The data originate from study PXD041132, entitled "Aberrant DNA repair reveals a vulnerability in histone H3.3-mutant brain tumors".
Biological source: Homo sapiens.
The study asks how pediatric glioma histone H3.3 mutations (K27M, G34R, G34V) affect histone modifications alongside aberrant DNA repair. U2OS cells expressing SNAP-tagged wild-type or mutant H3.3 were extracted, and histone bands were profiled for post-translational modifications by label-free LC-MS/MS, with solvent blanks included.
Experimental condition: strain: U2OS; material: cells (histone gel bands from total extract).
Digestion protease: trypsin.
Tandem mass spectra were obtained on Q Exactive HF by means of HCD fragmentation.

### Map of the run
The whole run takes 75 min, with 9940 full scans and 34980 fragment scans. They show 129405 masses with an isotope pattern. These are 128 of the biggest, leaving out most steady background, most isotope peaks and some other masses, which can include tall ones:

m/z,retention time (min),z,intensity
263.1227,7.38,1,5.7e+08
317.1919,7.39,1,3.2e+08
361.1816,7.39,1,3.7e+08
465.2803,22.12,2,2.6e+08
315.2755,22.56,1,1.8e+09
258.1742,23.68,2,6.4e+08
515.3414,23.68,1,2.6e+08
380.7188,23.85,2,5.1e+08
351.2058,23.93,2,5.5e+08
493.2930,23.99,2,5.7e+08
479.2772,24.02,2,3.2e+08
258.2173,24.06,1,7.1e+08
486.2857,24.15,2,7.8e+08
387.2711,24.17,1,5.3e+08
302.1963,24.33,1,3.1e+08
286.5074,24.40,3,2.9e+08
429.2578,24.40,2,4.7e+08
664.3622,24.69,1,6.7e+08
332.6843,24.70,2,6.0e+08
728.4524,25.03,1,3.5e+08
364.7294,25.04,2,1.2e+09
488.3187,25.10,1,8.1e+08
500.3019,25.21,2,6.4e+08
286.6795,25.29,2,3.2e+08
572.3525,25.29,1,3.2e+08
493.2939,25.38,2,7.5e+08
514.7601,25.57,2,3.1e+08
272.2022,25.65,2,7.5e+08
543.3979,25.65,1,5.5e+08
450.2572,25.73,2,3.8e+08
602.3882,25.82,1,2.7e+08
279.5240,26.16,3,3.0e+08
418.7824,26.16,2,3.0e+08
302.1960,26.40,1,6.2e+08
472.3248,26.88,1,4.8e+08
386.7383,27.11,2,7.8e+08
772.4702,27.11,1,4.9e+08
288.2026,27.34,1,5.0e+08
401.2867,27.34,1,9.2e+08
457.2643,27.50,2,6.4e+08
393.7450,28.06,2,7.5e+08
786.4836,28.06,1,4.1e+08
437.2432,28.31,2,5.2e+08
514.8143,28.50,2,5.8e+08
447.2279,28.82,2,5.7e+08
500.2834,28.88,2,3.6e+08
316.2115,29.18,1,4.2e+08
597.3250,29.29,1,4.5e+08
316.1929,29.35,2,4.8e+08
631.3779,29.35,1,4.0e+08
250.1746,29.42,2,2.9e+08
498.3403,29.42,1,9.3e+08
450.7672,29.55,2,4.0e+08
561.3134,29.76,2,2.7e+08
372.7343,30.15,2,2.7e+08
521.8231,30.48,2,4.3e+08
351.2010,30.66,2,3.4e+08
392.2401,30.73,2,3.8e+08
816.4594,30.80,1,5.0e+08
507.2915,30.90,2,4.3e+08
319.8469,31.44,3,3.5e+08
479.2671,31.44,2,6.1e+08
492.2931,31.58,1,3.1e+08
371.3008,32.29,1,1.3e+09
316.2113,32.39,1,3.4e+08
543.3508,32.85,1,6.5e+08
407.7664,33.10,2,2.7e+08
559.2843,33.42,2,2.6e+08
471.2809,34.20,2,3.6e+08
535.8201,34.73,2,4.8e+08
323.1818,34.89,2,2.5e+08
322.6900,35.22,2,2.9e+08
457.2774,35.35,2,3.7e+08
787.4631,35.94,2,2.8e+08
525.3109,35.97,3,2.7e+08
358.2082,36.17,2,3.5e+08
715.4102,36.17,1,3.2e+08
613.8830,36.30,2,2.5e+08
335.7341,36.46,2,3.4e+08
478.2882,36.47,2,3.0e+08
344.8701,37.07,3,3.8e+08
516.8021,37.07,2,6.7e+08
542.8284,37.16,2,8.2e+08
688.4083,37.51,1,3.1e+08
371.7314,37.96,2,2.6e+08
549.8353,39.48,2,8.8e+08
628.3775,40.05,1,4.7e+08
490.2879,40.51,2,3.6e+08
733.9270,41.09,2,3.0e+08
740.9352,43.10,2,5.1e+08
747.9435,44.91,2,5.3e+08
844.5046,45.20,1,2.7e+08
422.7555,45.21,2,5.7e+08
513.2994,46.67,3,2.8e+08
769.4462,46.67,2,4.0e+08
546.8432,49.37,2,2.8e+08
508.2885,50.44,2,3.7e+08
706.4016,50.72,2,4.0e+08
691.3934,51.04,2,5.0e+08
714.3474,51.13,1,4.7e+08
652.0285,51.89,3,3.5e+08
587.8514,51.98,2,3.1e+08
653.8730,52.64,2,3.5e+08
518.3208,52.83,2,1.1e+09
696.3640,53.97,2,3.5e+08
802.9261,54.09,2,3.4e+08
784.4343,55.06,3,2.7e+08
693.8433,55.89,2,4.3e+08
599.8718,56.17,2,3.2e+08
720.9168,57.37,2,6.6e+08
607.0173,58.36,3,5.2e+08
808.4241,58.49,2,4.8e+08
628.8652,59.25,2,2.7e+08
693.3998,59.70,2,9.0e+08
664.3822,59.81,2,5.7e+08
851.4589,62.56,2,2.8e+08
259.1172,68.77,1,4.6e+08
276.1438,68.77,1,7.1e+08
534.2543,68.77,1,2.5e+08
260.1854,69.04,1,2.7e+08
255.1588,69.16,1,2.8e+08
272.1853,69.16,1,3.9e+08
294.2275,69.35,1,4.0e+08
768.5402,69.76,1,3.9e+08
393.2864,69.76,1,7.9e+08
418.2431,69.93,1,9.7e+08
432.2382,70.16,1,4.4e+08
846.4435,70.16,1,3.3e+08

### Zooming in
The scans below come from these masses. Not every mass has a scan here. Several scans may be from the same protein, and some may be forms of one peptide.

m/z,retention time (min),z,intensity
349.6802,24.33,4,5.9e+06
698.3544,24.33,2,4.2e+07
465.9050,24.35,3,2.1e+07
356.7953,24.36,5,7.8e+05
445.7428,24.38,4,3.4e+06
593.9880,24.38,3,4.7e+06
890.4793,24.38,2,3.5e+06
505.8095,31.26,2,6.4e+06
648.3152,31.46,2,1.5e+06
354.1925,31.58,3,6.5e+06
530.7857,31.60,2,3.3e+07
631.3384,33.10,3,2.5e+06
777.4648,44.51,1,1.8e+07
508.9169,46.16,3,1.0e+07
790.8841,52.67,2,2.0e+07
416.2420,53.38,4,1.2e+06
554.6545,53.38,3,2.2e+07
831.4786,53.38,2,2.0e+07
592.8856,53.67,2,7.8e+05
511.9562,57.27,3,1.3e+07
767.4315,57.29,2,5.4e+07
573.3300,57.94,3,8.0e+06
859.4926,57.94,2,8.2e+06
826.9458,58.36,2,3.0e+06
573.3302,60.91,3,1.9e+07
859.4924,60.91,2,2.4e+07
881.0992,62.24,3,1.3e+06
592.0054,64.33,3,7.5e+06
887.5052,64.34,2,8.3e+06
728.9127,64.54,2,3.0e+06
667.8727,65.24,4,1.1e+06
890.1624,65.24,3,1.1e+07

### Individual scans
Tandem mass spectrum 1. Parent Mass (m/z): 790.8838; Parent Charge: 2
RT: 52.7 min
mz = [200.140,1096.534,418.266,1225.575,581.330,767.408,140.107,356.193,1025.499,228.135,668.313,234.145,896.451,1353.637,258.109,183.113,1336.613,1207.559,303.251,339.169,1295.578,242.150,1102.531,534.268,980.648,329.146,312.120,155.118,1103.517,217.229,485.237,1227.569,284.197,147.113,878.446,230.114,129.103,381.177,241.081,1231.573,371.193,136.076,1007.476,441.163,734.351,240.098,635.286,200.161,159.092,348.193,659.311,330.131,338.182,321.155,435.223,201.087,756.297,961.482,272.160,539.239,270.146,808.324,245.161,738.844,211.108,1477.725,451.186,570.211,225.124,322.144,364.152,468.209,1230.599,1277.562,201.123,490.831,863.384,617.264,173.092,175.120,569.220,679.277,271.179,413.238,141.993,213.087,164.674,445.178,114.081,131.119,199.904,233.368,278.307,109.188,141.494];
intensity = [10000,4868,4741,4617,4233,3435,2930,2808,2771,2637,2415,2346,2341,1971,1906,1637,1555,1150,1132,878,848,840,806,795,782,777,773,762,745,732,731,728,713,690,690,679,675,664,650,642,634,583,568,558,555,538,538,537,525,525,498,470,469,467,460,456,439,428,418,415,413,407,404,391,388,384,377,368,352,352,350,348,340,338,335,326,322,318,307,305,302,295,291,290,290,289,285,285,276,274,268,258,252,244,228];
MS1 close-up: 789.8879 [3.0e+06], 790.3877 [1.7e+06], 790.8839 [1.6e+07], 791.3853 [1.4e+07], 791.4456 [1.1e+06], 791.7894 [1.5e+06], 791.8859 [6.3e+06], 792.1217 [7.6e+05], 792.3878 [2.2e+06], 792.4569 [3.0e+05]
Hits:
- NLQEAEEWYK[Propionyl]SK	probable
Protein: Vimentin (VIM, P08670) (or a close relative)
Explained peaks:
* 200.14 = a2
* 1096.53 = y8
* 418.27 = y3
* 1225.58 = y9
* 581.33 = y4
* 767.41 = y5
* 356.19 = b3
* 1025.50 = y7
* 228.14 = b2
* 668.31 = y10-H2O^2
* 234.15 = y2
* 896.45 = y6
* 1353.64 = y10
* 258.11 = int QE
* 1336.61 = y10-NH3
* 1207.56 = y9-H2O
* 339.17 = b3-NH3
* 242.15 = int LQ
* 534.27 = int WYK[Propionyl]
* 329.15 = int QEA
* 312.12 = int EAE-H2O
* 485.24 = b4
* 147.11 = y1
* 878.45 = y6-H2O
* 230.11 = int QE-CO
* 129.10 = y1-H2O
* 371.19 = int LQE
* 136.08 = Y immonium
* 1007.48 = y7-H2O
* 240.10 = int QE-H2O
* 159.09 = W immonium
* 348.19 = int YK[Propionyl]
* 330.13 = int EAE
* 338.18 = b3-H2O
* 435.22 = int YK[Propionyl]S
* 201.09 = int EA
* 272.16 = int K[Propionyl]S
* 211.11 = b2-NH3
* 468.21 = b4-NH3
* 173.09 = int EA-CO

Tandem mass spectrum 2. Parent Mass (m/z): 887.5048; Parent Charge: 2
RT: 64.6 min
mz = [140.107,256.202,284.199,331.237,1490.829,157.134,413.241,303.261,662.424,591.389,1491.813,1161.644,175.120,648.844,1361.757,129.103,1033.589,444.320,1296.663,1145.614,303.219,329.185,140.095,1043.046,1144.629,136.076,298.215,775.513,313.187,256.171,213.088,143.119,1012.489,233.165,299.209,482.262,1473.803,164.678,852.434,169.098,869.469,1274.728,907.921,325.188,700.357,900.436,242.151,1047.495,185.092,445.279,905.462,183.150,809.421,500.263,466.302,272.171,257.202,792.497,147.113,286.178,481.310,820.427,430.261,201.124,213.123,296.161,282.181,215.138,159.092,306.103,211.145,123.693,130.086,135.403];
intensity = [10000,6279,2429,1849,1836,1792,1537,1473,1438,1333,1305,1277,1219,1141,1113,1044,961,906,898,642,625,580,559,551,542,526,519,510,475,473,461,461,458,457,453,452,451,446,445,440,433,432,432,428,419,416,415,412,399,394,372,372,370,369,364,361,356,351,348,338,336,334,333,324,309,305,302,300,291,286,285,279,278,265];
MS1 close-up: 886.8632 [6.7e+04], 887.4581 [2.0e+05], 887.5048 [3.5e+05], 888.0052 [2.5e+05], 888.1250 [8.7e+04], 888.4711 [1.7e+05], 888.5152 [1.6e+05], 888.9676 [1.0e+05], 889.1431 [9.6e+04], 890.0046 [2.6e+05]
Hits:
- K[Propionyl]VESLQEEIAFLK[Propionyl]K	probable
Protein: Vimentin (VIM, P08670)
Explained peaks:
* 256.20 = a2
* 284.20 = b2
* 331.24 = y2
* 1490.83 = y12
* 157.13 = a1
* 413.24 = b3
* 662.42 = y5
* 591.39 = y4
* 1161.64 = y9
* 1361.76 = y11
* 129.10 = y1-H2O
* 1033.59 = y8
* 444.32 = y3
* 329.19 = int SLQ
* 1144.63 = y9-NH3
* 298.22 = int LK[Propionyl]
* 775.51 = y6
* 482.26 = b4-H2O
* 1473.80 = y12-NH3
* 852.43 = b7-H2O
* 1274.73 = y10
* 242.15 = int LQ
* 445.28 = int FLK[Propionyl]
* 500.26 = b4
* 147.11 = y1
* 201.12 = int SL
* 130.09 = y1-NH3

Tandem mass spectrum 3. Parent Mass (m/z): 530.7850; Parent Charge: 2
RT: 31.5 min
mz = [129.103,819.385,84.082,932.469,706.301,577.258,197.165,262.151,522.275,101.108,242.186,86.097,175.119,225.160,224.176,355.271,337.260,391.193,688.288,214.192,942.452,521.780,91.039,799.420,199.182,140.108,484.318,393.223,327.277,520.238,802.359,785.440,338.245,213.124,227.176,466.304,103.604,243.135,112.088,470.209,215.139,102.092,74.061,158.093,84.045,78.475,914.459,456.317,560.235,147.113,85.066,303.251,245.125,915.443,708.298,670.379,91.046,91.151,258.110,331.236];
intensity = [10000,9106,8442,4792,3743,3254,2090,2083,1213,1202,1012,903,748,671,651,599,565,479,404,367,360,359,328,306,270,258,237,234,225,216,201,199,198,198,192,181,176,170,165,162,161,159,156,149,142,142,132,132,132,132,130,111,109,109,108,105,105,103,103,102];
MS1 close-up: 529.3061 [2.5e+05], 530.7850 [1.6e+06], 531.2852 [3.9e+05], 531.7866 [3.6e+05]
Hits:
- KLLEGEESR	secure
Protein: Vimentin (VIM, P08670) (or a close relative)
Explained peaks:
* 819.39 = y7
* 84.08 = K-NH3 immonium
* 932.47 = y8
* 706.30 = y6
* 577.26 = y5
* 262.15 = y2
* 522.28 = p-NH3^2
* 101.11 = a1
* 242.19 = b2
* 86.10 = L/I immonium
* 175.12 = y1
* 225.16 = b2-NH3
* 224.18 = b2-H2O
* 355.27 = b3
* 337.26 = b3-H2O
* 391.19 = y3
* 688.29 = y6-H2O
* 214.19 = a2
* 521.78 = p-H2O^2
* 799.42 = b7
* 199.18 = int LL-CO
* 484.32 = b4
* 327.28 = a3
* 520.24 = y4
* 802.36 = y7-NH3
* 338.25 = b3-NH3
* 227.18 = int LL
* 466.30 = b4-H2O
* 243.14 = int LE
* 112.09 = R-NH3 immonium
* 215.14 = int LE-CO
* 158.09 = y1-NH3
* 84.05 = E-H2O immonium
* 914.46 = y8-H2O
* 456.32 = a4
* 560.24 = y5-NH3
* 245.13 = y2-NH3
* 915.44 = y8-NH3
* 670.38 = b6

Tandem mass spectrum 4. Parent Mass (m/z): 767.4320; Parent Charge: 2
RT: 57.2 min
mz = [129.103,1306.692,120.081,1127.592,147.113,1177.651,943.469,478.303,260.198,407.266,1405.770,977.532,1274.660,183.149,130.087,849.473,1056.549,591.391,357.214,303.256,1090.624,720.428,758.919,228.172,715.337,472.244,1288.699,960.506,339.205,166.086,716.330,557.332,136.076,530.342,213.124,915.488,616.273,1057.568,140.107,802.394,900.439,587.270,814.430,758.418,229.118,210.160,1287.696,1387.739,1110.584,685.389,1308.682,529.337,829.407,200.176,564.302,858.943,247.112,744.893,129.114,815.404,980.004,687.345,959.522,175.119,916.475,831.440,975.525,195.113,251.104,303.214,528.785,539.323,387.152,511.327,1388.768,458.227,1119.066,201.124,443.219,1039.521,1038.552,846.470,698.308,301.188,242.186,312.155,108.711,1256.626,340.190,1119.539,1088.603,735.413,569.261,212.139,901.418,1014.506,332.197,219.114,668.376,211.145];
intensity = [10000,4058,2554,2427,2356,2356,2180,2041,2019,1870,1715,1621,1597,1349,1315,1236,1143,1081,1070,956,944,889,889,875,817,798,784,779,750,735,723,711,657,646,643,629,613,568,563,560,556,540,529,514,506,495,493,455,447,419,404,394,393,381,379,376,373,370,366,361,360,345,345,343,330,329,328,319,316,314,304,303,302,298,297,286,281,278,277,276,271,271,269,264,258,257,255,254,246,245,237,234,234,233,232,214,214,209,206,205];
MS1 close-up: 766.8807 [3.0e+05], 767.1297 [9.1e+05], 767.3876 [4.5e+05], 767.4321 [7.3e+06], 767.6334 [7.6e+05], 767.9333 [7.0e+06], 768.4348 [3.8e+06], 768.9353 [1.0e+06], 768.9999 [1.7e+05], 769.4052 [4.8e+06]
Hits:
- KVESLQEEIAFLK	secure
Protein: Vimentin (VIM, P08670)
Explained peaks:
* 129.10 = y1-H2O
* 1306.69 = y11
* 120.08 = F immonium
* 1127.59 = b10
* 147.11 = y1
* 1177.65 = y10
* 943.47 = b8
* 478.30 = y4
* 260.20 = y2
* 407.27 = y3
* 1405.77 = y12
* 977.53 = y8
* 1274.66 = b11
* 130.09 = y1-NH3
* 849.47 = y7
* 1056.55 = b9
* 591.39 = y5
* 357.21 = b3
* 1090.62 = y9
* 720.43 = y6
* 758.92 = p-NH3^2
* 228.17 = b2
* 472.24 = b8^2
* 1288.70 = y11-H2O
* 960.51 = y8-NH3
* 339.21 = b3-H2O
* 557.33 = b5
* 814.43 = b7
* 758.42 = p-H2O^2
* 229.12 = int VE
* 210.16 = b2-H2O
* 1387.74 = b12
* 1110.58 = b10-NH3
* 685.39 = b6
* 529.34 = a5
* 200.18 = a2
* 564.30 = b10^2
* 959.52 = y8-H2O
* 528.79 = b9^2
* 539.32 = b5-H2O
* 387.15 = int QEE
* 458.23 = int ESLQ
* 201.12 = int SL
* 1039.52 = b9-NH3
* 1038.55 = b9-H2O
* 242.19 = y2-H2O
* 340.19 = b3-NH3
* 332.20 = int IAF
* 219.11 = int AF
* 211.15 = b2-NH3

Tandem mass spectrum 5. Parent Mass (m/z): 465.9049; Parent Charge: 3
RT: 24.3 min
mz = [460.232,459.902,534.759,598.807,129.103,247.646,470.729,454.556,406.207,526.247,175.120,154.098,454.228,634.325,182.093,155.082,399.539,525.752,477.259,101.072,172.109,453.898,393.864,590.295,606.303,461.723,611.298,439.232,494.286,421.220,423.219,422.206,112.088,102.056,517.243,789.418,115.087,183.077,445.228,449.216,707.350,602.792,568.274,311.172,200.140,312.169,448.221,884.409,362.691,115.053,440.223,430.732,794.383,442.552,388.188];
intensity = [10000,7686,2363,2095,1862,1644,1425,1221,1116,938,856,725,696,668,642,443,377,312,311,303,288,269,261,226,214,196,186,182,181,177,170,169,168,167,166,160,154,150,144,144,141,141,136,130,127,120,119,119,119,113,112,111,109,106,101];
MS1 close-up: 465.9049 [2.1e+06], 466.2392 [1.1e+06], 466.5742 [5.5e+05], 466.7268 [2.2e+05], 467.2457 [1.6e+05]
Hits:
- QAKQESTEYRR	secure
Protein: Vimentin (VIM, P08670)
Explained peaks:
* 460.23 = p-NH3^3
* 459.90 = p-H2O^3
* 534.76 = y8^2
* 598.81 = y9^2
* 247.65 = y3^2
* 470.73 = y7^2
* 406.21 = y6^2
* 526.25 = y8-NH3^2
* 175.12 = y1
* 634.33 = y10^2
* 182.09 = b2-H2O
* 399.54 = y9^3
* 525.75 = y8-H2O^2
* 477.26 = y3-NH3
* 101.07 = a1
* 172.11 = a2
* 590.30 = y9-NH3^2
* 606.30 = y4-NH3
* 461.72 = y7-H2O^2
* 611.30 = b10^2
* 439.23 = b4-NH3
* 494.29 = y3
* 423.22 = y10^3
* 112.09 = R-NH3 immonium
* 102.06 = E immonium
* 183.08 = b2-NH3
* 449.22 = int EYR
* 707.35 = y5-NH3
* 568.27 = b5-NH3
* 311.17 = b3-NH3
* 200.14 = int AK
* 312.17 = y4^2
* 884.41 = b8-H2O
* 362.69 = y5^2
* 794.38 = y6-NH3

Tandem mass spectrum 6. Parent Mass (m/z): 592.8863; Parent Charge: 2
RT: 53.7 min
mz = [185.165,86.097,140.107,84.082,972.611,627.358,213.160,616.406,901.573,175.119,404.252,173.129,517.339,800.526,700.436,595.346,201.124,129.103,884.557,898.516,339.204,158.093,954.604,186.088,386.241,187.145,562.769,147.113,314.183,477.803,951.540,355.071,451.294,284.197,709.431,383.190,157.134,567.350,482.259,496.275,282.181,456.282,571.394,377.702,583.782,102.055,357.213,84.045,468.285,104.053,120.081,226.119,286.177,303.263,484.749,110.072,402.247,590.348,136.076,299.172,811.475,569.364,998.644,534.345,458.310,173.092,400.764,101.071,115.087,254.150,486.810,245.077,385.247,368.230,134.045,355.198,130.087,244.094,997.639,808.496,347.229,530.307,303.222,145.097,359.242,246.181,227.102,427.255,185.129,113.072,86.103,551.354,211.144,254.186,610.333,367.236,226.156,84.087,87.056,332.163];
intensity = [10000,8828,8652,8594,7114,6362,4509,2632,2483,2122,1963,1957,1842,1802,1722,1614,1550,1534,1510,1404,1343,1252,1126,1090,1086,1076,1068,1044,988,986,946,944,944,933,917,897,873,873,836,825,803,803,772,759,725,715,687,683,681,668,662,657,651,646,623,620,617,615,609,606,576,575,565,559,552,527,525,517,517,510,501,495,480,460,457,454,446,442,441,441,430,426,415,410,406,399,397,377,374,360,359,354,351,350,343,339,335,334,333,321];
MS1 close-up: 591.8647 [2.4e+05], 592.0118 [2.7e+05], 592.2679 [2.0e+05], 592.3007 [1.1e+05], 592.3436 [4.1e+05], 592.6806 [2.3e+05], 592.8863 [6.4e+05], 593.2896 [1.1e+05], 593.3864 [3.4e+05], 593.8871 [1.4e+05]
Hits:
- VIATK[Propionyl]VLGTVK	favoured
- VLATK[Propionyl]VLGTVK	outside chance
Protein: Y-box-binding protein 1 (YBX1, P67809) (or a close relative)
Explained peaks for the first candidate:
* 185.17 = a2
* 86.10 = L/I immonium
* 84.08 = K-NH3 immonium
* 972.61 = y9
* 213.16 = b2
* 616.41 = y6
* 901.57 = y8
* 404.25 = y4
* 173.13 = int TV-CO
* 517.34 = y5
* 800.53 = y7
* 201.12 = int TV
* 129.10 = y1-H2O
* 884.56 = y8-NH3
* 339.20 = int ATK[Propionyl]-H2O
* 954.60 = y9-H2O
* 386.24 = y4-H2O
* 147.11 = y1
* 477.80 = y9-H2O^2
* 451.29 = y8^2
* 284.20 = b3
* 157.13 = int IA-CO
* 456.28 = int ATK[Propionyl]V
* 357.21 = int ATK[Propionyl]
* 286.18 = int TK[Propionyl]
* 569.36 = b5
* 534.35 = y10-H2O^2
* 173.09 = int AT
* 400.76 = y7^2
* 486.81 = y9^2
* 385.25 = b4
* 130.09 = y1-NH3
* 347.23 = y3
* 145.10 = int AT-CO
* 246.18 = y2
* 185.13 = int IA
* 551.35 = b5-H2O
* 367.24 = b4-H2O

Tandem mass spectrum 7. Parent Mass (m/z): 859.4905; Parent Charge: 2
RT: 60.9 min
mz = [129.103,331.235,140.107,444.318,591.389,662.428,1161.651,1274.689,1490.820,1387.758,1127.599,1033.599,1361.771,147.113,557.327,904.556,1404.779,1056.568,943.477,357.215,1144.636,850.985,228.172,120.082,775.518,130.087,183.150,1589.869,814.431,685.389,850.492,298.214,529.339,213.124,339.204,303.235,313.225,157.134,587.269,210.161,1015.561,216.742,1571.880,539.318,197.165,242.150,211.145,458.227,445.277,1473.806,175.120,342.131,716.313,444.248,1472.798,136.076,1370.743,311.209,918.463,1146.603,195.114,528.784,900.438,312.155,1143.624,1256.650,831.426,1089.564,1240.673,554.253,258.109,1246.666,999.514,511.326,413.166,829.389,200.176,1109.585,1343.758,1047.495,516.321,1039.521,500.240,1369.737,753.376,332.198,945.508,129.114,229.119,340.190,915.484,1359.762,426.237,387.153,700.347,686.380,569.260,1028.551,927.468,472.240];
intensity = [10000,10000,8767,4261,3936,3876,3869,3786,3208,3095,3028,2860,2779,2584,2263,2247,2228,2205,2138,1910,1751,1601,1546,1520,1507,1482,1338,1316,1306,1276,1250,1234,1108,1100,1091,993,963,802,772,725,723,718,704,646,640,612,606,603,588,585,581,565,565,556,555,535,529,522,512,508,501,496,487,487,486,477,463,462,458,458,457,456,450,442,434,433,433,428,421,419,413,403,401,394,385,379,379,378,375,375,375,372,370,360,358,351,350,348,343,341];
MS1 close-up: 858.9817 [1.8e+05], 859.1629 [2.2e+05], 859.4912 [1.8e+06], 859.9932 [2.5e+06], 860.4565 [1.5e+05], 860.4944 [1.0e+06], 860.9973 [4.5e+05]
Compared with scan 2, this peptide measures about 56.03 Da lighter. Shared peaks include scan 2's y3, y4, y5, y6, y8, y9, y11 and y12. Moved by the same mass: scan 2's b2 to 228.17, b3 to 357.22.
Hits:
- KVESLQEEIAFLK[Propionyl]K	probable
Protein: Vimentin (VIM, P08670)
Explained peaks:
* 129.10 = y1-H2O
* 331.24 = y2
* 444.32 = y3
* 591.39 = y4
* 662.43 = y5
* 1161.65 = y9
* 1490.82 = y12
* 1387.76 = b12
* 1127.60 = b10
* 1033.60 = y8
* 1361.77 = y11
* 147.11 = y1
* 557.33 = b5
* 904.56 = y7
* 1056.57 = b9
* 943.48 = b8
* 357.22 = b3
* 1144.64 = y9-NH3
* 850.99 = p-NH3^2
* 228.17 = b2
* 120.08 = F immonium
* 775.52 = y6
* 130.09 = y1-NH3
* 1589.87 = y13
* 814.43 = b7
* 685.39 = b6
* 850.49 = p-H2O^2
* 298.21 = int LK[Propionyl]
* 529.34 = a5
* 339.20 = b3-H2O
* 313.23 = y2-H2O
* 210.16 = b2-H2O
* 1571.88 = b13
* 539.32 = b5-H2O
* 242.15 = int LQ
* 211.15 = b2-NH3
* 458.23 = int ESLQ
* 1473.81 = y12-NH3
* 444.25 = b4
* 1472.80 = y12-H2O
* 1370.74 = b12-NH3
* 528.78 = b9^2
* 1256.65 = b11-H2O
* 258.11 = int QE
* 200.18 = a2
* 1109.59 = b10-H2O
* 1343.76 = y11-H2O
* 516.32 = int AFLK[Propionyl]
* 1039.52 = b9-NH3
* 500.24 = int LQEE
* 1369.74 = b12-H2O
* 332.20 = int IAF
* 229.12 = int VE
* 340.19 = b3-NH3
* 915.48 = a8
* 1359.76 = a12
* 426.24 = b4-H2O
* 387.15 = int QEE
* 472.24 = b8^2

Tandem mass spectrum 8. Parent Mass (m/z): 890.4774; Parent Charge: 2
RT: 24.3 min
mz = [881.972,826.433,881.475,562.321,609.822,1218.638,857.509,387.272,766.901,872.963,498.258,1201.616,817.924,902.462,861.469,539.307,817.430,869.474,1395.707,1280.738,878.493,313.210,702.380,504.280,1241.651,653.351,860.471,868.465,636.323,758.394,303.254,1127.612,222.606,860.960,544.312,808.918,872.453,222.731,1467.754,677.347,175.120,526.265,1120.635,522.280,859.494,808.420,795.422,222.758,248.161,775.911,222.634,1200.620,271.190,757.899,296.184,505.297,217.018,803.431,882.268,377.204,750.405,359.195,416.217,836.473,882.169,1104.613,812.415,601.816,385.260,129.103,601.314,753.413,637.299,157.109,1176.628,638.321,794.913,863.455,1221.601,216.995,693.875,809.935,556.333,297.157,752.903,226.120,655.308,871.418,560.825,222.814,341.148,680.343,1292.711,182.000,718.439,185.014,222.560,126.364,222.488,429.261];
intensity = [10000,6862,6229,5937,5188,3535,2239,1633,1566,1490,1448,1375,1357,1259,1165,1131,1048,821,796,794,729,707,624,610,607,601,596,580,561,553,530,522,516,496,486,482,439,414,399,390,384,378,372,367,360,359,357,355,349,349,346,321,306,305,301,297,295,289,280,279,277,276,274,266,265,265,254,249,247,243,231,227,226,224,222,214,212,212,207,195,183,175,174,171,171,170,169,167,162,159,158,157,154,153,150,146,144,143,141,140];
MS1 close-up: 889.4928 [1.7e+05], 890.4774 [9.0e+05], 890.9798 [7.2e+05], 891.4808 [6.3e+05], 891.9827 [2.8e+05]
Hits:
- RRPENPKPQDGKETK	secure
Protein: Y-box-binding protein 1 (YBX1, P67809)
Explained peaks:
* 881.97 = p-NH3^2
* 881.48 = p-H2O^2
* 562.32 = y5
* 609.82 = b10^2
* 1218.64 = b10
* 766.90 = b13^2
* 1201.62 = b10-NH3
* 902.46 = y8
* 861.47 = b7-NH3
* 539.31 = b4
* 817.43 = b14^2
* 878.49 = b7
* 313.21 = b2
* 702.38 = b12^2
* 1241.65 = y11
* 653.35 = b5
* 860.47 = b7-H2O
* 636.32 = b5-NH3
* 758.39 = b13-NH3^2
* 1127.61 = y10
* 544.31 = y5-H2O
* 808.92 = b14-NH3^2
* 1467.75 = y13
* 677.35 = y6
* 526.27 = int PQDGK
* 522.28 = b4-NH3
* 808.42 = b14-H2O^2
* 248.16 = y2
* 1200.62 = b10-H2O
* 757.90 = b13-H2O^2
* 296.18 = b2-NH3
* 505.30 = y4
* 803.43 = y14-H2O^2
* 377.20 = y3
* 750.41 = b6
* 359.20 = y3-H2O
* 416.22 = int GKET
* 812.42 = y14^2
* 601.82 = b10-NH3^2 isotope
* 129.10 = y1-H2O
* 601.31 = b10-NH3^2
* 638.32 = b11^2
* 693.88 = b12-NH3^2
* 226.12 = int PQ
* 655.31 = int PQDGKE
* 341.15 = int PEN

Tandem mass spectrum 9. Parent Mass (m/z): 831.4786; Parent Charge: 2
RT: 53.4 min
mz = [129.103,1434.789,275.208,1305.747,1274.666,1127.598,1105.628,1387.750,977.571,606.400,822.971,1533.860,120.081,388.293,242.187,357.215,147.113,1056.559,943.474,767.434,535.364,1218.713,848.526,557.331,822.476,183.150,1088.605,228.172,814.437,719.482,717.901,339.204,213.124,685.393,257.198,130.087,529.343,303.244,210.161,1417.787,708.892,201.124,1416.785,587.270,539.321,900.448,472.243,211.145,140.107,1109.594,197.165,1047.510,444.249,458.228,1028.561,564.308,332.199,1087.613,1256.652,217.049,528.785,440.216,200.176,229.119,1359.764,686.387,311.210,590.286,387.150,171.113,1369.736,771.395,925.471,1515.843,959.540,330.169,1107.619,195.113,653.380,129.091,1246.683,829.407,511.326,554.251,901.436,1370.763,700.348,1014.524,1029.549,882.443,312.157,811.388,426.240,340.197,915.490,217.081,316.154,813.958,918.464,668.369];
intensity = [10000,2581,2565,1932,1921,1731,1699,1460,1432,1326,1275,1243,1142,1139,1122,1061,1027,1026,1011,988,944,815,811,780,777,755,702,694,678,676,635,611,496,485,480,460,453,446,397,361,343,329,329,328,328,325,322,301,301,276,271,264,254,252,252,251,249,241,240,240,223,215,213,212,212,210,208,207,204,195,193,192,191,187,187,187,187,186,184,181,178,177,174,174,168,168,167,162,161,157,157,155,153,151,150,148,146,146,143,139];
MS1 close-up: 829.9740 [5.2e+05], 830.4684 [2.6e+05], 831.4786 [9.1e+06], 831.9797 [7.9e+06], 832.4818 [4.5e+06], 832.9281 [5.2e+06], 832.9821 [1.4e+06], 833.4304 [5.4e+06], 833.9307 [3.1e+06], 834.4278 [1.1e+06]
Relative to scan 7, this peptide measures about 56.02 Da lighter. The peaks in common include that scan's b7, b8, b8^2, b9, b9^2, b10, b12 and y1. Shifted by that mass: that scan's b13 to 1515.84, y2 to 275.21, y3 to 388.29, y4 to 535.36, y5 to 606.40.
Hits:
- KVESLQEEIAFLKK	secure
Protein: Vimentin (VIM, P08670)
Explained peaks:
* 129.10 = y1-H2O
* 1434.79 = y12
* 275.21 = y2
* 1305.75 = y11
* 1274.67 = b11
* 1127.60 = b10
* 1105.63 = y9
* 1387.75 = b12
* 977.57 = y8
* 606.40 = y5
* 822.97 = p-NH3^2
* 1533.86 = y13
* 120.08 = F immonium
* 388.29 = y3
* 242.19 = int LK
* 357.22 = b3
* 147.11 = y1
* 1056.56 = b9
* 943.47 = b8
* 767.43 = y13^2
* 535.36 = y4
* 1218.71 = y10
* 848.53 = y7
* 557.33 = b5
* 822.48 = p-H2O^2
* 1088.61 = y9-NH3
* 228.17 = b2
* 814.44 = b7
* 719.48 = y6
* 717.90 = y12^2
* 339.20 = b3-H2O
* 685.39 = b6
* 257.20 = y2-H2O
* 130.09 = y1-NH3
* 210.16 = b2-H2O
* 1417.79 = y12-H2O isotope
* 708.89 = y12-H2O^2
* 201.12 = int SL
* 1416.79 = y12-H2O
* 539.32 = b5-H2O
* 472.24 = b8^2
* 211.15 = b2-NH3
* 1109.59 = b10-H2O
* 444.25 = b4
* 458.23 = int ESLQ
* 1028.56 = a9
* 564.31 = b10^2
* 332.20 = int IAF
* 1087.61 = y9-H2O
* 1256.65 = b11-H2O
* 528.79 = b9^2
* 200.18 = a2
* 229.12 = int VE
* 1359.76 = a12
* 387.15 = int QEE
* 1369.74 = b12-H2O
* 925.47 = b8-H2O
* 1515.84 = b13
* 330.17 = int ESL
* 653.38 = y11^2
* 312.16 = int ESL-H2O
* 426.24 = b4-H2O
* 217.08 = int ES
* 316.15 = int VES
* 668.37 = b6-NH3

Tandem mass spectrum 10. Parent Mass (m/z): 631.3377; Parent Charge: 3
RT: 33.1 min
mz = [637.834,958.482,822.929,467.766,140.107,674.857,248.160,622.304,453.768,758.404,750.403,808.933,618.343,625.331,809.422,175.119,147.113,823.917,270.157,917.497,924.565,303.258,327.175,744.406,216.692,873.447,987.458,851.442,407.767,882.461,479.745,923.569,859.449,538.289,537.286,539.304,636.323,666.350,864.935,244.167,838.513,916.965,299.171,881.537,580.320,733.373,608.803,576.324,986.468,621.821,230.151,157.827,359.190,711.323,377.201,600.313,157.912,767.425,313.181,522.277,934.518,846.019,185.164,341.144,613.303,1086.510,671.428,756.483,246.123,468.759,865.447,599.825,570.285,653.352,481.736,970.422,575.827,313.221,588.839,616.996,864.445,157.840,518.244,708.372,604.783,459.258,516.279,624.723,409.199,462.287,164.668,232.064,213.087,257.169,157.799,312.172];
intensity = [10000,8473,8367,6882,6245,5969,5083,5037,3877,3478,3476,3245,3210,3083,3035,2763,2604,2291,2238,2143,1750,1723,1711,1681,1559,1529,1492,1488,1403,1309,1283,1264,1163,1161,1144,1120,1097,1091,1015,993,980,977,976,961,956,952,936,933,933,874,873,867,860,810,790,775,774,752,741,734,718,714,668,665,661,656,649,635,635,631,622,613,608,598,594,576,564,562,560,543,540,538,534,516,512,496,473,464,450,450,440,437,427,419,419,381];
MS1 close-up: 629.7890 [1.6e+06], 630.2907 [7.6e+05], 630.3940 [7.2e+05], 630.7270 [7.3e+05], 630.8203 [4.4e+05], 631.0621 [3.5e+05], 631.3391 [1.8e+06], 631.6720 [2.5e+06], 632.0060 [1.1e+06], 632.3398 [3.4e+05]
Compared with scan 8, the neutral mass is about 112.05 Da heavier. Recurring here: that scan's b4, b5, b6, y2 and y3. Moved by the same mass, divided by the ion's charge: scan 8's b12^2 to 758.40, b13^2 to 822.93, b14^2 to 873.45.
Hits:
- RRPENPK[Propionyl]PQDGK[Propionyl]ETK	probable
Protein: Y-box-binding protein 1 (YBX1, P67809)
Explained peaks:
* 637.83 = b10^2
* 958.48 = y8
* 822.93 = b13^2
* 467.77 = b7^2
* 248.16 = y2
* 758.40 = b12^2
* 750.40 = b6
* 618.34 = y5
* 625.33 = p-H2O^3
* 147.11 = y1
* 270.16 = b4^2
* 917.50 = b7-NH3
* 327.18 = b5^2
* 873.45 = b14^2
* 479.75 = y8^2
* 859.45 = y14-H2O^2
* 539.30 = b4
* 636.32 = b5-NH3
* 666.35 = b11^2
* 864.94 = b14-NH3^2
* 580.32 = b9^2
* 733.37 = y6
* 230.15 = y2-H2O
* 359.19 = y3-H2O
* 377.20 = y3
* 522.28 = b4-NH3
* 934.52 = b7
* 341.14 = int PEN
* 653.35 = b5
* 864.45 = b14-H2O^2
* 459.26 = b7-NH3^2

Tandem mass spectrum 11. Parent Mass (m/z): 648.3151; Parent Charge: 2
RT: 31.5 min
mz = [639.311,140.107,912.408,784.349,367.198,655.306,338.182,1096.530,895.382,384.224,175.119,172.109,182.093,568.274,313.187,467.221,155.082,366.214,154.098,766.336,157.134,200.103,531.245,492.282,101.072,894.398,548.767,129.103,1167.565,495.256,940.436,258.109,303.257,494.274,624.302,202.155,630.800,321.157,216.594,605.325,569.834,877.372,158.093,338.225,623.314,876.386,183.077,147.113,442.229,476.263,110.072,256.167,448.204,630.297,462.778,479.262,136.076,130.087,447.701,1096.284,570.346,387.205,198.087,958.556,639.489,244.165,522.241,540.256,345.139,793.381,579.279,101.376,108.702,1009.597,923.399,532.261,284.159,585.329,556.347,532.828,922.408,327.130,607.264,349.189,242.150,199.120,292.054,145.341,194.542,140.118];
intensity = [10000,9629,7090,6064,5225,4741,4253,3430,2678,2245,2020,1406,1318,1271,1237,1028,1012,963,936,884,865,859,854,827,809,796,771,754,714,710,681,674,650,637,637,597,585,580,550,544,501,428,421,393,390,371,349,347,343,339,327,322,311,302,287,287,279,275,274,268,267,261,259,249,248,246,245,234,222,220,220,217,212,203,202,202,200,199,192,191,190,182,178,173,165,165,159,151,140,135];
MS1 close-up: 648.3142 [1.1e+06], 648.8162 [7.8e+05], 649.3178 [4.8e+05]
Hits:
- QAK[Propionyl]QESTEYR	probable
Protein: Vimentin (VIM, P08670)
Explained peaks:
* 639.31 = p-H2O^2
* 912.41 = y7
* 784.35 = y6
* 367.20 = b3-NH3
* 655.31 = y5
* 338.18 = y2
* 1096.53 = y8
* 895.38 = y7-NH3
* 384.22 = b3
* 175.12 = y1
* 172.11 = a2
* 182.09 = b2-H2O
* 568.27 = y4
* 313.19 = int K[Propionyl]Q
* 467.22 = y3
* 366.21 = b3-H2O
* 766.34 = y6-H2O
* 200.10 = b2
* 101.07 = a1
* 894.40 = y7-H2O
* 548.77 = y8^2
* 1167.57 = y9
* 495.26 = b4-NH3
* 940.44 = b8-H2O
* 258.11 = int QE
* 494.27 = b4-H2O
* 624.30 = b5-NH3
* 321.16 = y2-NH3
* 158.09 = y1-NH3
* 623.31 = b5-H2O
* 183.08 = b2-NH3
* 442.23 = int K[Propionyl]QE
* 256.17 = int AK[Propionyl]
* 448.20 = y7-H2O^2 isotope
* 136.08 = Y immonium
* 447.70 = y7-H2O^2
* 540.26 = y8-NH3^2
* 345.14 = int QES
* 327.13 = int QES-H2O

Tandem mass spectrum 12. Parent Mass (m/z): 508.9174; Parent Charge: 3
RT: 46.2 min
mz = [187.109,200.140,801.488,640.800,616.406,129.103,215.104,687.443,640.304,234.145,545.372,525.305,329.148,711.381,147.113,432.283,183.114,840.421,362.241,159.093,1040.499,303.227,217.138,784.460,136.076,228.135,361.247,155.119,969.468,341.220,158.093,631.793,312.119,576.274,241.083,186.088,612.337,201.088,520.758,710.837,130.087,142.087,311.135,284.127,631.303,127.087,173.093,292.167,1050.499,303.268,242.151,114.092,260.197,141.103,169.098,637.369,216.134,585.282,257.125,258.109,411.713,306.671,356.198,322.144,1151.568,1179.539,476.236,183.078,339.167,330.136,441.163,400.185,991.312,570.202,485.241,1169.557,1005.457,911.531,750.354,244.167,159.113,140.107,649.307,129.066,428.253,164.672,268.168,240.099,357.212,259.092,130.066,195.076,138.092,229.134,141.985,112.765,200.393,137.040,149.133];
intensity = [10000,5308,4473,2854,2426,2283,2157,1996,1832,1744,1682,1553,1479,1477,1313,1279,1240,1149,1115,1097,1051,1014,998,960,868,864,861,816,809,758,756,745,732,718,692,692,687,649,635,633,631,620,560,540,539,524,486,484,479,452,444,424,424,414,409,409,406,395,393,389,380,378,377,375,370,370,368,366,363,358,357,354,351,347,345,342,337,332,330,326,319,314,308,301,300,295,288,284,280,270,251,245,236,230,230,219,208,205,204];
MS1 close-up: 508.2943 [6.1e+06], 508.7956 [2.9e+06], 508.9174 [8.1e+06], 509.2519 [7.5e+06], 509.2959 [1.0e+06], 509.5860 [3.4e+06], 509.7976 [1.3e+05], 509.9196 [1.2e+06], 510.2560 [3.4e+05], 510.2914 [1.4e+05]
Relative to scan 1, this peptide measures about 56.02 Da lighter. Shared peaks include scan 1's b2, b3, b4, y1 and y2. Shifted by that mass: that scan's y3 to 362.24, y4 to 525.31, y5 to 711.38, y6 to 840.42, y7 to 969.47.
Hits:
- NLQEAEEWYKSK	secure
Protein: Vimentin (VIM, P08670) (or a close relative)
Explained peaks:
* 200.14 = a2
* 640.80 = y10-NH3^2
* 129.10 = y1-H2O
* 640.30 = y10-H2O^2
* 234.15 = y2
* 525.31 = y4
* 329.15 = int QEA
* 711.38 = y5
* 147.11 = y1
* 840.42 = y6
* 362.24 = y3
* 159.09 = W immonium
* 1040.50 = y8
* 136.08 = Y immonium
* 228.14 = b2
* 969.47 = y7
* 576.27 = y9-H2O^2
* 520.76 = y8^2
* 130.09 = y1-NH3
* 311.14 = int QEA-H2O
* 216.13 = y2-H2O
* 585.28 = y9^2
* 411.71 = y6-H2O^2
* 356.20 = b3
* 476.24 = y7-H2O^2
* 339.17 = b3-NH3
* 485.24 = b4
* 1169.56 = y9
* 649.31 = y10^2

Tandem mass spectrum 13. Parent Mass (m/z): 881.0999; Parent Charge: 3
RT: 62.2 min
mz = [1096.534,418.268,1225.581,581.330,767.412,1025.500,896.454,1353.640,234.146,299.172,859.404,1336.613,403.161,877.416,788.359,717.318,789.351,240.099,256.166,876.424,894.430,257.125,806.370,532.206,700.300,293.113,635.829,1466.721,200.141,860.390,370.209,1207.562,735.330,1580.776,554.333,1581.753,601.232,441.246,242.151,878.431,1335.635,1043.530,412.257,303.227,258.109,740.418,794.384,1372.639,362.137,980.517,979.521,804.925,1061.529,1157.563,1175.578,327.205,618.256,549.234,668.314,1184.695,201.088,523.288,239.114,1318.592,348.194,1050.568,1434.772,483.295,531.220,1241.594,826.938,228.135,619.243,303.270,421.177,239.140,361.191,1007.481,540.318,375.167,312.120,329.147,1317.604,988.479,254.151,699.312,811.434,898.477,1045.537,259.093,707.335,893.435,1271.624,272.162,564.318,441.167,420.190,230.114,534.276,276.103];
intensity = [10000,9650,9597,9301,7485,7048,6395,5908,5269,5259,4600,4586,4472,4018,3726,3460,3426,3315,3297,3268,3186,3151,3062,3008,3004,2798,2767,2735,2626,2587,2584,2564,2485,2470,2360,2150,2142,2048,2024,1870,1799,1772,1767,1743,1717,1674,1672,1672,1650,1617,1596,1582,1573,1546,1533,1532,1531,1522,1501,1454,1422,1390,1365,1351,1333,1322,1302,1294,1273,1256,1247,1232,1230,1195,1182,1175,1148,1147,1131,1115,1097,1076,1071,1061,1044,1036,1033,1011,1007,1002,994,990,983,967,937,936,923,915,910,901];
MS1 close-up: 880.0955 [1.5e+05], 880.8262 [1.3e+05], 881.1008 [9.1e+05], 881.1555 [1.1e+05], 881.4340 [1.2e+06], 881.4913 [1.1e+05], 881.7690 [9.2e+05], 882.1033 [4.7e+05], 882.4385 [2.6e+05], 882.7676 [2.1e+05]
Relative to scan 1, the neutral mass is about 1060.52 Da heavier. The peaks in common include that scan's y3, y4, y5, y6, y7, y8, y9 and y10.
Hits:
- QQYESVAAK[Propionyl]NLQEAEEWYK[Propionyl]SK	probable
Protein: Vimentin (VIM, P08670)
Explained peaks:
* 1096.53 = y8
* 418.27 = y3
* 1225.58 = y9
* 581.33 = y4
* 767.41 = y5
* 1025.50 = y7
* 896.45 = y6
* 1353.64 = y10
* 234.15 = y2
* 299.17 = int K[Propionyl]N
* 859.40 = b8-H2O
* 1336.61 = y10-NH3
* 403.16 = b3-NH3
* 877.42 = b8
* 788.36 = b7-H2O
* 717.32 = b6-H2O
* 789.35 = b7-NH3
* 240.10 = b2-NH3
* 256.17 = int AK[Propionyl]
* 257.13 = b2
* 806.37 = b7
* 532.21 = b4-NH3
* 293.11 = int YE
* 635.83 = b11-H2O^2
* 1466.72 = y11
* 200.14 = int NL-CO
* 860.39 = b8-NH3
* 370.21 = int AK[Propionyl]N
* 1207.56 = y9-H2O
* 735.33 = b6
* 1580.78 = y12
* 441.25 = int AAK[Propionyl]N
* 242.15 = int LQ
* 1335.64 = y10-H2O
* 1043.53 = b9-H2O
* 412.26 = int K[Propionyl]NL
* 258.11 = int QE
* 1061.53 = b9
* 1157.56 = b10-H2O
* 1175.58 = b10
* 327.21 = int AAK[Propionyl]
* 618.26 = b5-H2O
* 549.23 = b4
* 668.31 = y10-H2O^2
* 201.09 = int EA
* 239.11 = b2-H2O
* 348.19 = int YK[Propionyl]
* 483.30 = int AK[Propionyl]NL
* 531.22 = b4-H2O
* 228.14 = int NL
* 619.24 = b5-NH3
* 421.18 = int QYE
* 1007.48 = y7-H2O
* 540.32 = int K[Propionyl]NLQ
* 329.15 = int QEA
* 254.15 = int K[Propionyl]S-H2O
* 259.09 = int EE
* 707.34 = a6
* 1271.62 = b11-NH3
* 272.16 = int K[Propionyl]S
* 420.19 = b3
* 230.11 = int QE-CO
* 534.28 = int WYK[Propionyl]

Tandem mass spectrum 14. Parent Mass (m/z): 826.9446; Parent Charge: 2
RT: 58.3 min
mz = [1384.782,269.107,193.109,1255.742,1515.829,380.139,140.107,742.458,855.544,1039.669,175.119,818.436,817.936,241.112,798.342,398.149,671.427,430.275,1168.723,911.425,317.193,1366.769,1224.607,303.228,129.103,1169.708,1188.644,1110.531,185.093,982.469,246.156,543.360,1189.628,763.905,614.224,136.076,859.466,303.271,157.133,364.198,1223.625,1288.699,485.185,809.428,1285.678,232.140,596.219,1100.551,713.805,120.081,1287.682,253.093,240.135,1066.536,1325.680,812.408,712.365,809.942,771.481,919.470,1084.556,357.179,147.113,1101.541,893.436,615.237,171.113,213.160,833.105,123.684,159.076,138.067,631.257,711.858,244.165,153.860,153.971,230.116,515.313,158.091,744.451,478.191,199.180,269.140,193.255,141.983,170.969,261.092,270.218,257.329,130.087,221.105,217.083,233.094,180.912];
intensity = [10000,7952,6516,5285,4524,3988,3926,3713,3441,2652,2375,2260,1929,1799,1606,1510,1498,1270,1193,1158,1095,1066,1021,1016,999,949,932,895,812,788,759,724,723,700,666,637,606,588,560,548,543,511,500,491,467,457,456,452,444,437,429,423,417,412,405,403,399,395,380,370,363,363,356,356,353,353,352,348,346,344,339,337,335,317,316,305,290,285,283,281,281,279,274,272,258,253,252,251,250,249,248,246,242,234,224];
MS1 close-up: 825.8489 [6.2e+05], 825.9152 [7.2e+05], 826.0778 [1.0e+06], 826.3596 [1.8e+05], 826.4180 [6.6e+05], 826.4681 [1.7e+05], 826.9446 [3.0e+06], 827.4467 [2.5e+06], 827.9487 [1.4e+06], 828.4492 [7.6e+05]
Hits:
- HMESEK[Propionyl]LAQILAAR	probable
Protein: Deubiquitinase OTUD6B (OTUD6B, Q8N6M0)
Explained peaks:
* 1384.78 = y12
* 269.11 = b2
* 1255.74 = y11
* 1515.83 = y13
* 380.14 = b3-H2O
* 742.46 = y7
* 855.54 = y8
* 1039.67 = y9
* 175.12 = y1
* 818.44 = p-NH3^2
* 817.94 = p-H2O^2
* 241.11 = a2
* 798.34 = b6
* 398.15 = b3
* 671.43 = y6
* 430.28 = y4
* 1168.72 = y10
* 911.43 = b7
* 317.19 = y3
* 1366.77 = y12-H2O
* 1110.53 = b9
* 982.47 = b8
* 246.16 = y2
* 543.36 = y5
* 614.22 = b5
* 1223.63 = b10
* 485.19 = b4
* 596.22 = b5-H2O
* 893.44 = b7-H2O
* 158.09 = y1-NH3
* 261.09 = int ME
* 217.08 = int ES
* 233.09 = int ME-CO

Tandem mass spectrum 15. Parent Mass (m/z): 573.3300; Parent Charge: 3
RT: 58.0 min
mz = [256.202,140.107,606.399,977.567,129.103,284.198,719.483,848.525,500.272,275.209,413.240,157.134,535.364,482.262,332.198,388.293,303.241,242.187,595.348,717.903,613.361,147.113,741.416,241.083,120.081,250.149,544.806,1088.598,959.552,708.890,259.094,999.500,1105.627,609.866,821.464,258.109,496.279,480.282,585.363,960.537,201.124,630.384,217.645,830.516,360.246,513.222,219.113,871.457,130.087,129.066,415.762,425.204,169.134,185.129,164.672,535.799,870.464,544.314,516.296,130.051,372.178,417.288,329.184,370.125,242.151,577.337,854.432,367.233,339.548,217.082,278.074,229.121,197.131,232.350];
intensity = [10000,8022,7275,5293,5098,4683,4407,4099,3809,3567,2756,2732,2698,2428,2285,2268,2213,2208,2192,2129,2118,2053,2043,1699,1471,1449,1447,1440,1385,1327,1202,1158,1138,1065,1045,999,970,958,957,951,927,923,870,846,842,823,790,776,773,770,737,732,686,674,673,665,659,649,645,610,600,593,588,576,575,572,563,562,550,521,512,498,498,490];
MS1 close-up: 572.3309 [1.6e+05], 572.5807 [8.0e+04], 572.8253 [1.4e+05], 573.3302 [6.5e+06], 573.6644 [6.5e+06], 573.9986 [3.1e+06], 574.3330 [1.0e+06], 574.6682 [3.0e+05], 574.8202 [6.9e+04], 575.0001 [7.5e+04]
Against scan 2, the neutral mass is about 56.03 Da lighter. The peaks in common include that scan's b2, b3, b4 and y1. Shifted by that mass: scan 2's y2 to 275.21, y3 to 388.29, y4 to 535.36, y5 to 606.40, y6 to 719.48.
Hits:
- [Propionyl]-KVESLQEEIAFLKK	probable
- K[Propionyl]VESLQEEIAFLKK	outside chance
Protein: Vimentin (VIM, P08670)
Explained peaks for the first candidate:
* 256.20 = a2
* 606.40 = y5
* 977.57 = y8
* 129.10 = y1-H2O
* 284.20 = b2
* 719.48 = y6
* 848.53 = y7
* 500.27 = b4
* 275.21 = y2
* 413.24 = b3
* 157.13 = a1
* 535.36 = y4
* 482.26 = b4-H2O
* 332.20 = int IAF
* 388.29 = y3
* 242.19 = int LK
* 595.35 = b5-H2O
* 717.90 = y12^2
* 613.36 = b5
* 147.11 = y1
* 741.42 = b6
* 241.08 = int EE-H2O
* 120.08 = F immonium
* 544.81 = y9-NH3^2
* 1088.60 = y9-NH3
* 959.55 = y8-H2O
* 708.89 = y12-H2O^2
* 259.09 = int EE
* 999.50 = b8
* 1105.63 = y9
* 609.87 = y10^2
* 258.11 = int QE
* 480.28 = y8-H2O^2
* 585.36 = a5
* 960.54 = y8-NH3
* 201.12 = int SL
* 830.52 = y7-H2O
* 360.25 = y6^2
* 219.11 = int AF
* 130.09 = y1-NH3
* 415.76 = y7-H2O^2
* 185.13 = b1
* 870.46 = b7
* 544.31 = y9-H2O^2
* 372.18 = int EEI
* 329.18 = int SLQ
* 242.15 = int LQ
* 217.08 = int ES
* 229.12 = int VE

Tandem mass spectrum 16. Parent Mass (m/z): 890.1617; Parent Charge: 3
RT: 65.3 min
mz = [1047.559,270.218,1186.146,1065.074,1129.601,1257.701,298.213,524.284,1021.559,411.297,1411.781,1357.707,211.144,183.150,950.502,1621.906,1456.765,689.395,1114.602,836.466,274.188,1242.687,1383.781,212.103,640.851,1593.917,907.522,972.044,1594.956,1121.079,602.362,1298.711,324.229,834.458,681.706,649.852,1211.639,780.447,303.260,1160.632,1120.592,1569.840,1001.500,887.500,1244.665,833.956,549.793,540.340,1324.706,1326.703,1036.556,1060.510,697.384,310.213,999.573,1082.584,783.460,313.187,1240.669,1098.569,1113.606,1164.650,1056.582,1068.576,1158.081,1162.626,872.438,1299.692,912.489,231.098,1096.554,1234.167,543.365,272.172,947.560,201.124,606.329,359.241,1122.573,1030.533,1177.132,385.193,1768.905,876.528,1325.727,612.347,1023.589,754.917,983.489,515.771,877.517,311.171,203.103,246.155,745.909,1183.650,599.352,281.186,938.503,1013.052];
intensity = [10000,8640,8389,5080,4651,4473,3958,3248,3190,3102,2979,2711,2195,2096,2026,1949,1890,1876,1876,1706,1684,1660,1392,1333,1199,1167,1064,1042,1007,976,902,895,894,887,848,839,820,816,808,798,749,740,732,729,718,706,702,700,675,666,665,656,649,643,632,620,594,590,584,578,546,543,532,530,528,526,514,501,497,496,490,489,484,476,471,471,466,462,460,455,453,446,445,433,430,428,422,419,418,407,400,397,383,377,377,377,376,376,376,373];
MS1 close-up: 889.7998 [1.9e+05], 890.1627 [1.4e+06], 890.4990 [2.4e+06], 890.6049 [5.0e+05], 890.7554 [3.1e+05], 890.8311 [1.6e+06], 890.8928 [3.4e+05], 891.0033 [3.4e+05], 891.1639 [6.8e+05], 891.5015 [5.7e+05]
Hits:
- K[Propionyl]LLEGEESRISLPLPNFSSLNLR	probable
Protein: Vimentin (VIM, P08670)
Explained peaks:
* 1047.56 = y9
* 270.22 = a2
* 1186.15 = y21^2
* 1065.07 = y19^2
* 1129.60 = y20^2
* 1257.70 = y11
* 298.21 = b2
* 524.28 = y9^2
* 411.30 = b3
* 1411.78 = b12
* 211.14 = int LP
* 183.15 = int LP-CO
* 950.50 = y8
* 1621.91 = b14
* 689.40 = y6
* 836.47 = y7
* 1242.69 = y22^2
* 1383.78 = a12
* 212.10 = int PN
* 640.85 = b11-H2O^2
* 1593.92 = a14
* 907.52 = y16^2
* 972.04 = y17^2
* 1121.08 = y20-NH3^2
* 602.36 = y5
* 1298.71 = b11
* 324.23 = int LPL
* 649.85 = b11^2
* 1211.64 = b10
* 1160.63 = y10
* 1120.59 = y20-H2O^2
* 549.79 = b9^2
* 540.34 = b4
* 1036.56 = y18^2
* 697.38 = b12-H2O^2
* 1240.67 = y11-NH3
* 1098.57 = b9
* 1068.58 = b19-H2O^2
* 1234.17 = y22-NH3^2
* 201.12 = int IS
* 606.33 = b10^2
* 1030.53 = y9-NH3
* 1177.13 = y21-H2O^2
* 754.92 = b13^2
* 515.77 = y9-NH3^2
* 745.91 = b13-H2O^2
* 281.19 = b2-NH3

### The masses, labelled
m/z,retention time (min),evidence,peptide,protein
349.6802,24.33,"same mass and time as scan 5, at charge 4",QAKQESTEYRR,VIM
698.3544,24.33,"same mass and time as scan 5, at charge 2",QAKQESTEYRR,VIM
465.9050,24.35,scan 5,QAKQESTEYRR,VIM
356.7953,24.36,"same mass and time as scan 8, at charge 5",RRPENPKPQDGKETK,YBX1
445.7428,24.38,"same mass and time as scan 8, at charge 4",RRPENPKPQDGKETK,YBX1
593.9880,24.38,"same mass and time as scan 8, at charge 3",RRPENPKPQDGKETK,YBX1
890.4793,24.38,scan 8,RRPENPKPQDGKETK,YBX1
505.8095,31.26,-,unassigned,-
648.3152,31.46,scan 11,QAK[Propionyl]QESTEYR,VIM
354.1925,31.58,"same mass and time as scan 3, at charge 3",KLLEGEESR,VIM (or a close relative)
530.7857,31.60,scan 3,KLLEGEESR,VIM (or a close relative)
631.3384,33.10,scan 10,RRPENPK[Propionyl]PQDGK[Propionyl]ETK,YBX1
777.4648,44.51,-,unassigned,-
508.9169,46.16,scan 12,NLQEAEEWYKSK,VIM (or a close relative)
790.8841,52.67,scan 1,NLQEAEEWYK[Propionyl]SK,VIM (or a close relative)
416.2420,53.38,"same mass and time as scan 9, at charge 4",KVESLQEEIAFLKK,VIM
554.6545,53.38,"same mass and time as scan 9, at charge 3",KVESLQEEIAFLKK,VIM
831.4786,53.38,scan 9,KVESLQEEIAFLKK,VIM
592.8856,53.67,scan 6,VIATK[Propionyl]VLGTVK (I or L uncertain),YBX1 (or a close relative)
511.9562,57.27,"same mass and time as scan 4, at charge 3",KVESLQEEIAFLK,VIM
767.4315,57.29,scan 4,KVESLQEEIAFLK,VIM
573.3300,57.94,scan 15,[Propionyl]-KVESLQEEIAFLKK (site uncertain),VIM
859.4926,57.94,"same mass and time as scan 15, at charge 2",[Propionyl]-KVESLQEEIAFLKK (site uncertain),VIM
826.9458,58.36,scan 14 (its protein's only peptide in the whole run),HMESEK[Propionyl]LAQILAAR,OTUD6B (rests on one peptide)
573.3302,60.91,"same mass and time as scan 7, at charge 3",KVESLQEEIAFLK[Propionyl]K,VIM
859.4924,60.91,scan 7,KVESLQEEIAFLK[Propionyl]K,VIM
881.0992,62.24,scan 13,QQYESVAAK[Propionyl]NLQEAEEWYK[Propionyl]SK,VIM
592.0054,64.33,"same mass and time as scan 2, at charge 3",K[Propionyl]VESLQEEIAFLK[Propionyl]K,VIM
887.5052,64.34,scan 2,K[Propionyl]VESLQEEIAFLK[Propionyl]K,VIM
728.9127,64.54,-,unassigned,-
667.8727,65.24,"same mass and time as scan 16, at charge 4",K[Propionyl]LLEGEESRISLPLPNFSSLNLR,VIM
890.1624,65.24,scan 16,K[Propionyl]LLEGEESRISLPLPNFSSLNLR,VIM

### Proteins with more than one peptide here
- Scans 1, 2, 3, 4, 5, 7, 9, 11, 12, 13, 15 and 16: 8 peptides of Vimentin (VIM, P08670). These scans cover residues 223-236, 274-294, 311-321 and 402-424 of its 466 residues. 2 of the peptides could also come from a close relative.
- Scans 6, 8 and 10: 2 peptides of Y-box-binding protein 1 (YBX1, P67809). These scans cover residues 54-64 and 290-304 of its 324 residues. 1 of the peptides could also come from a close relative.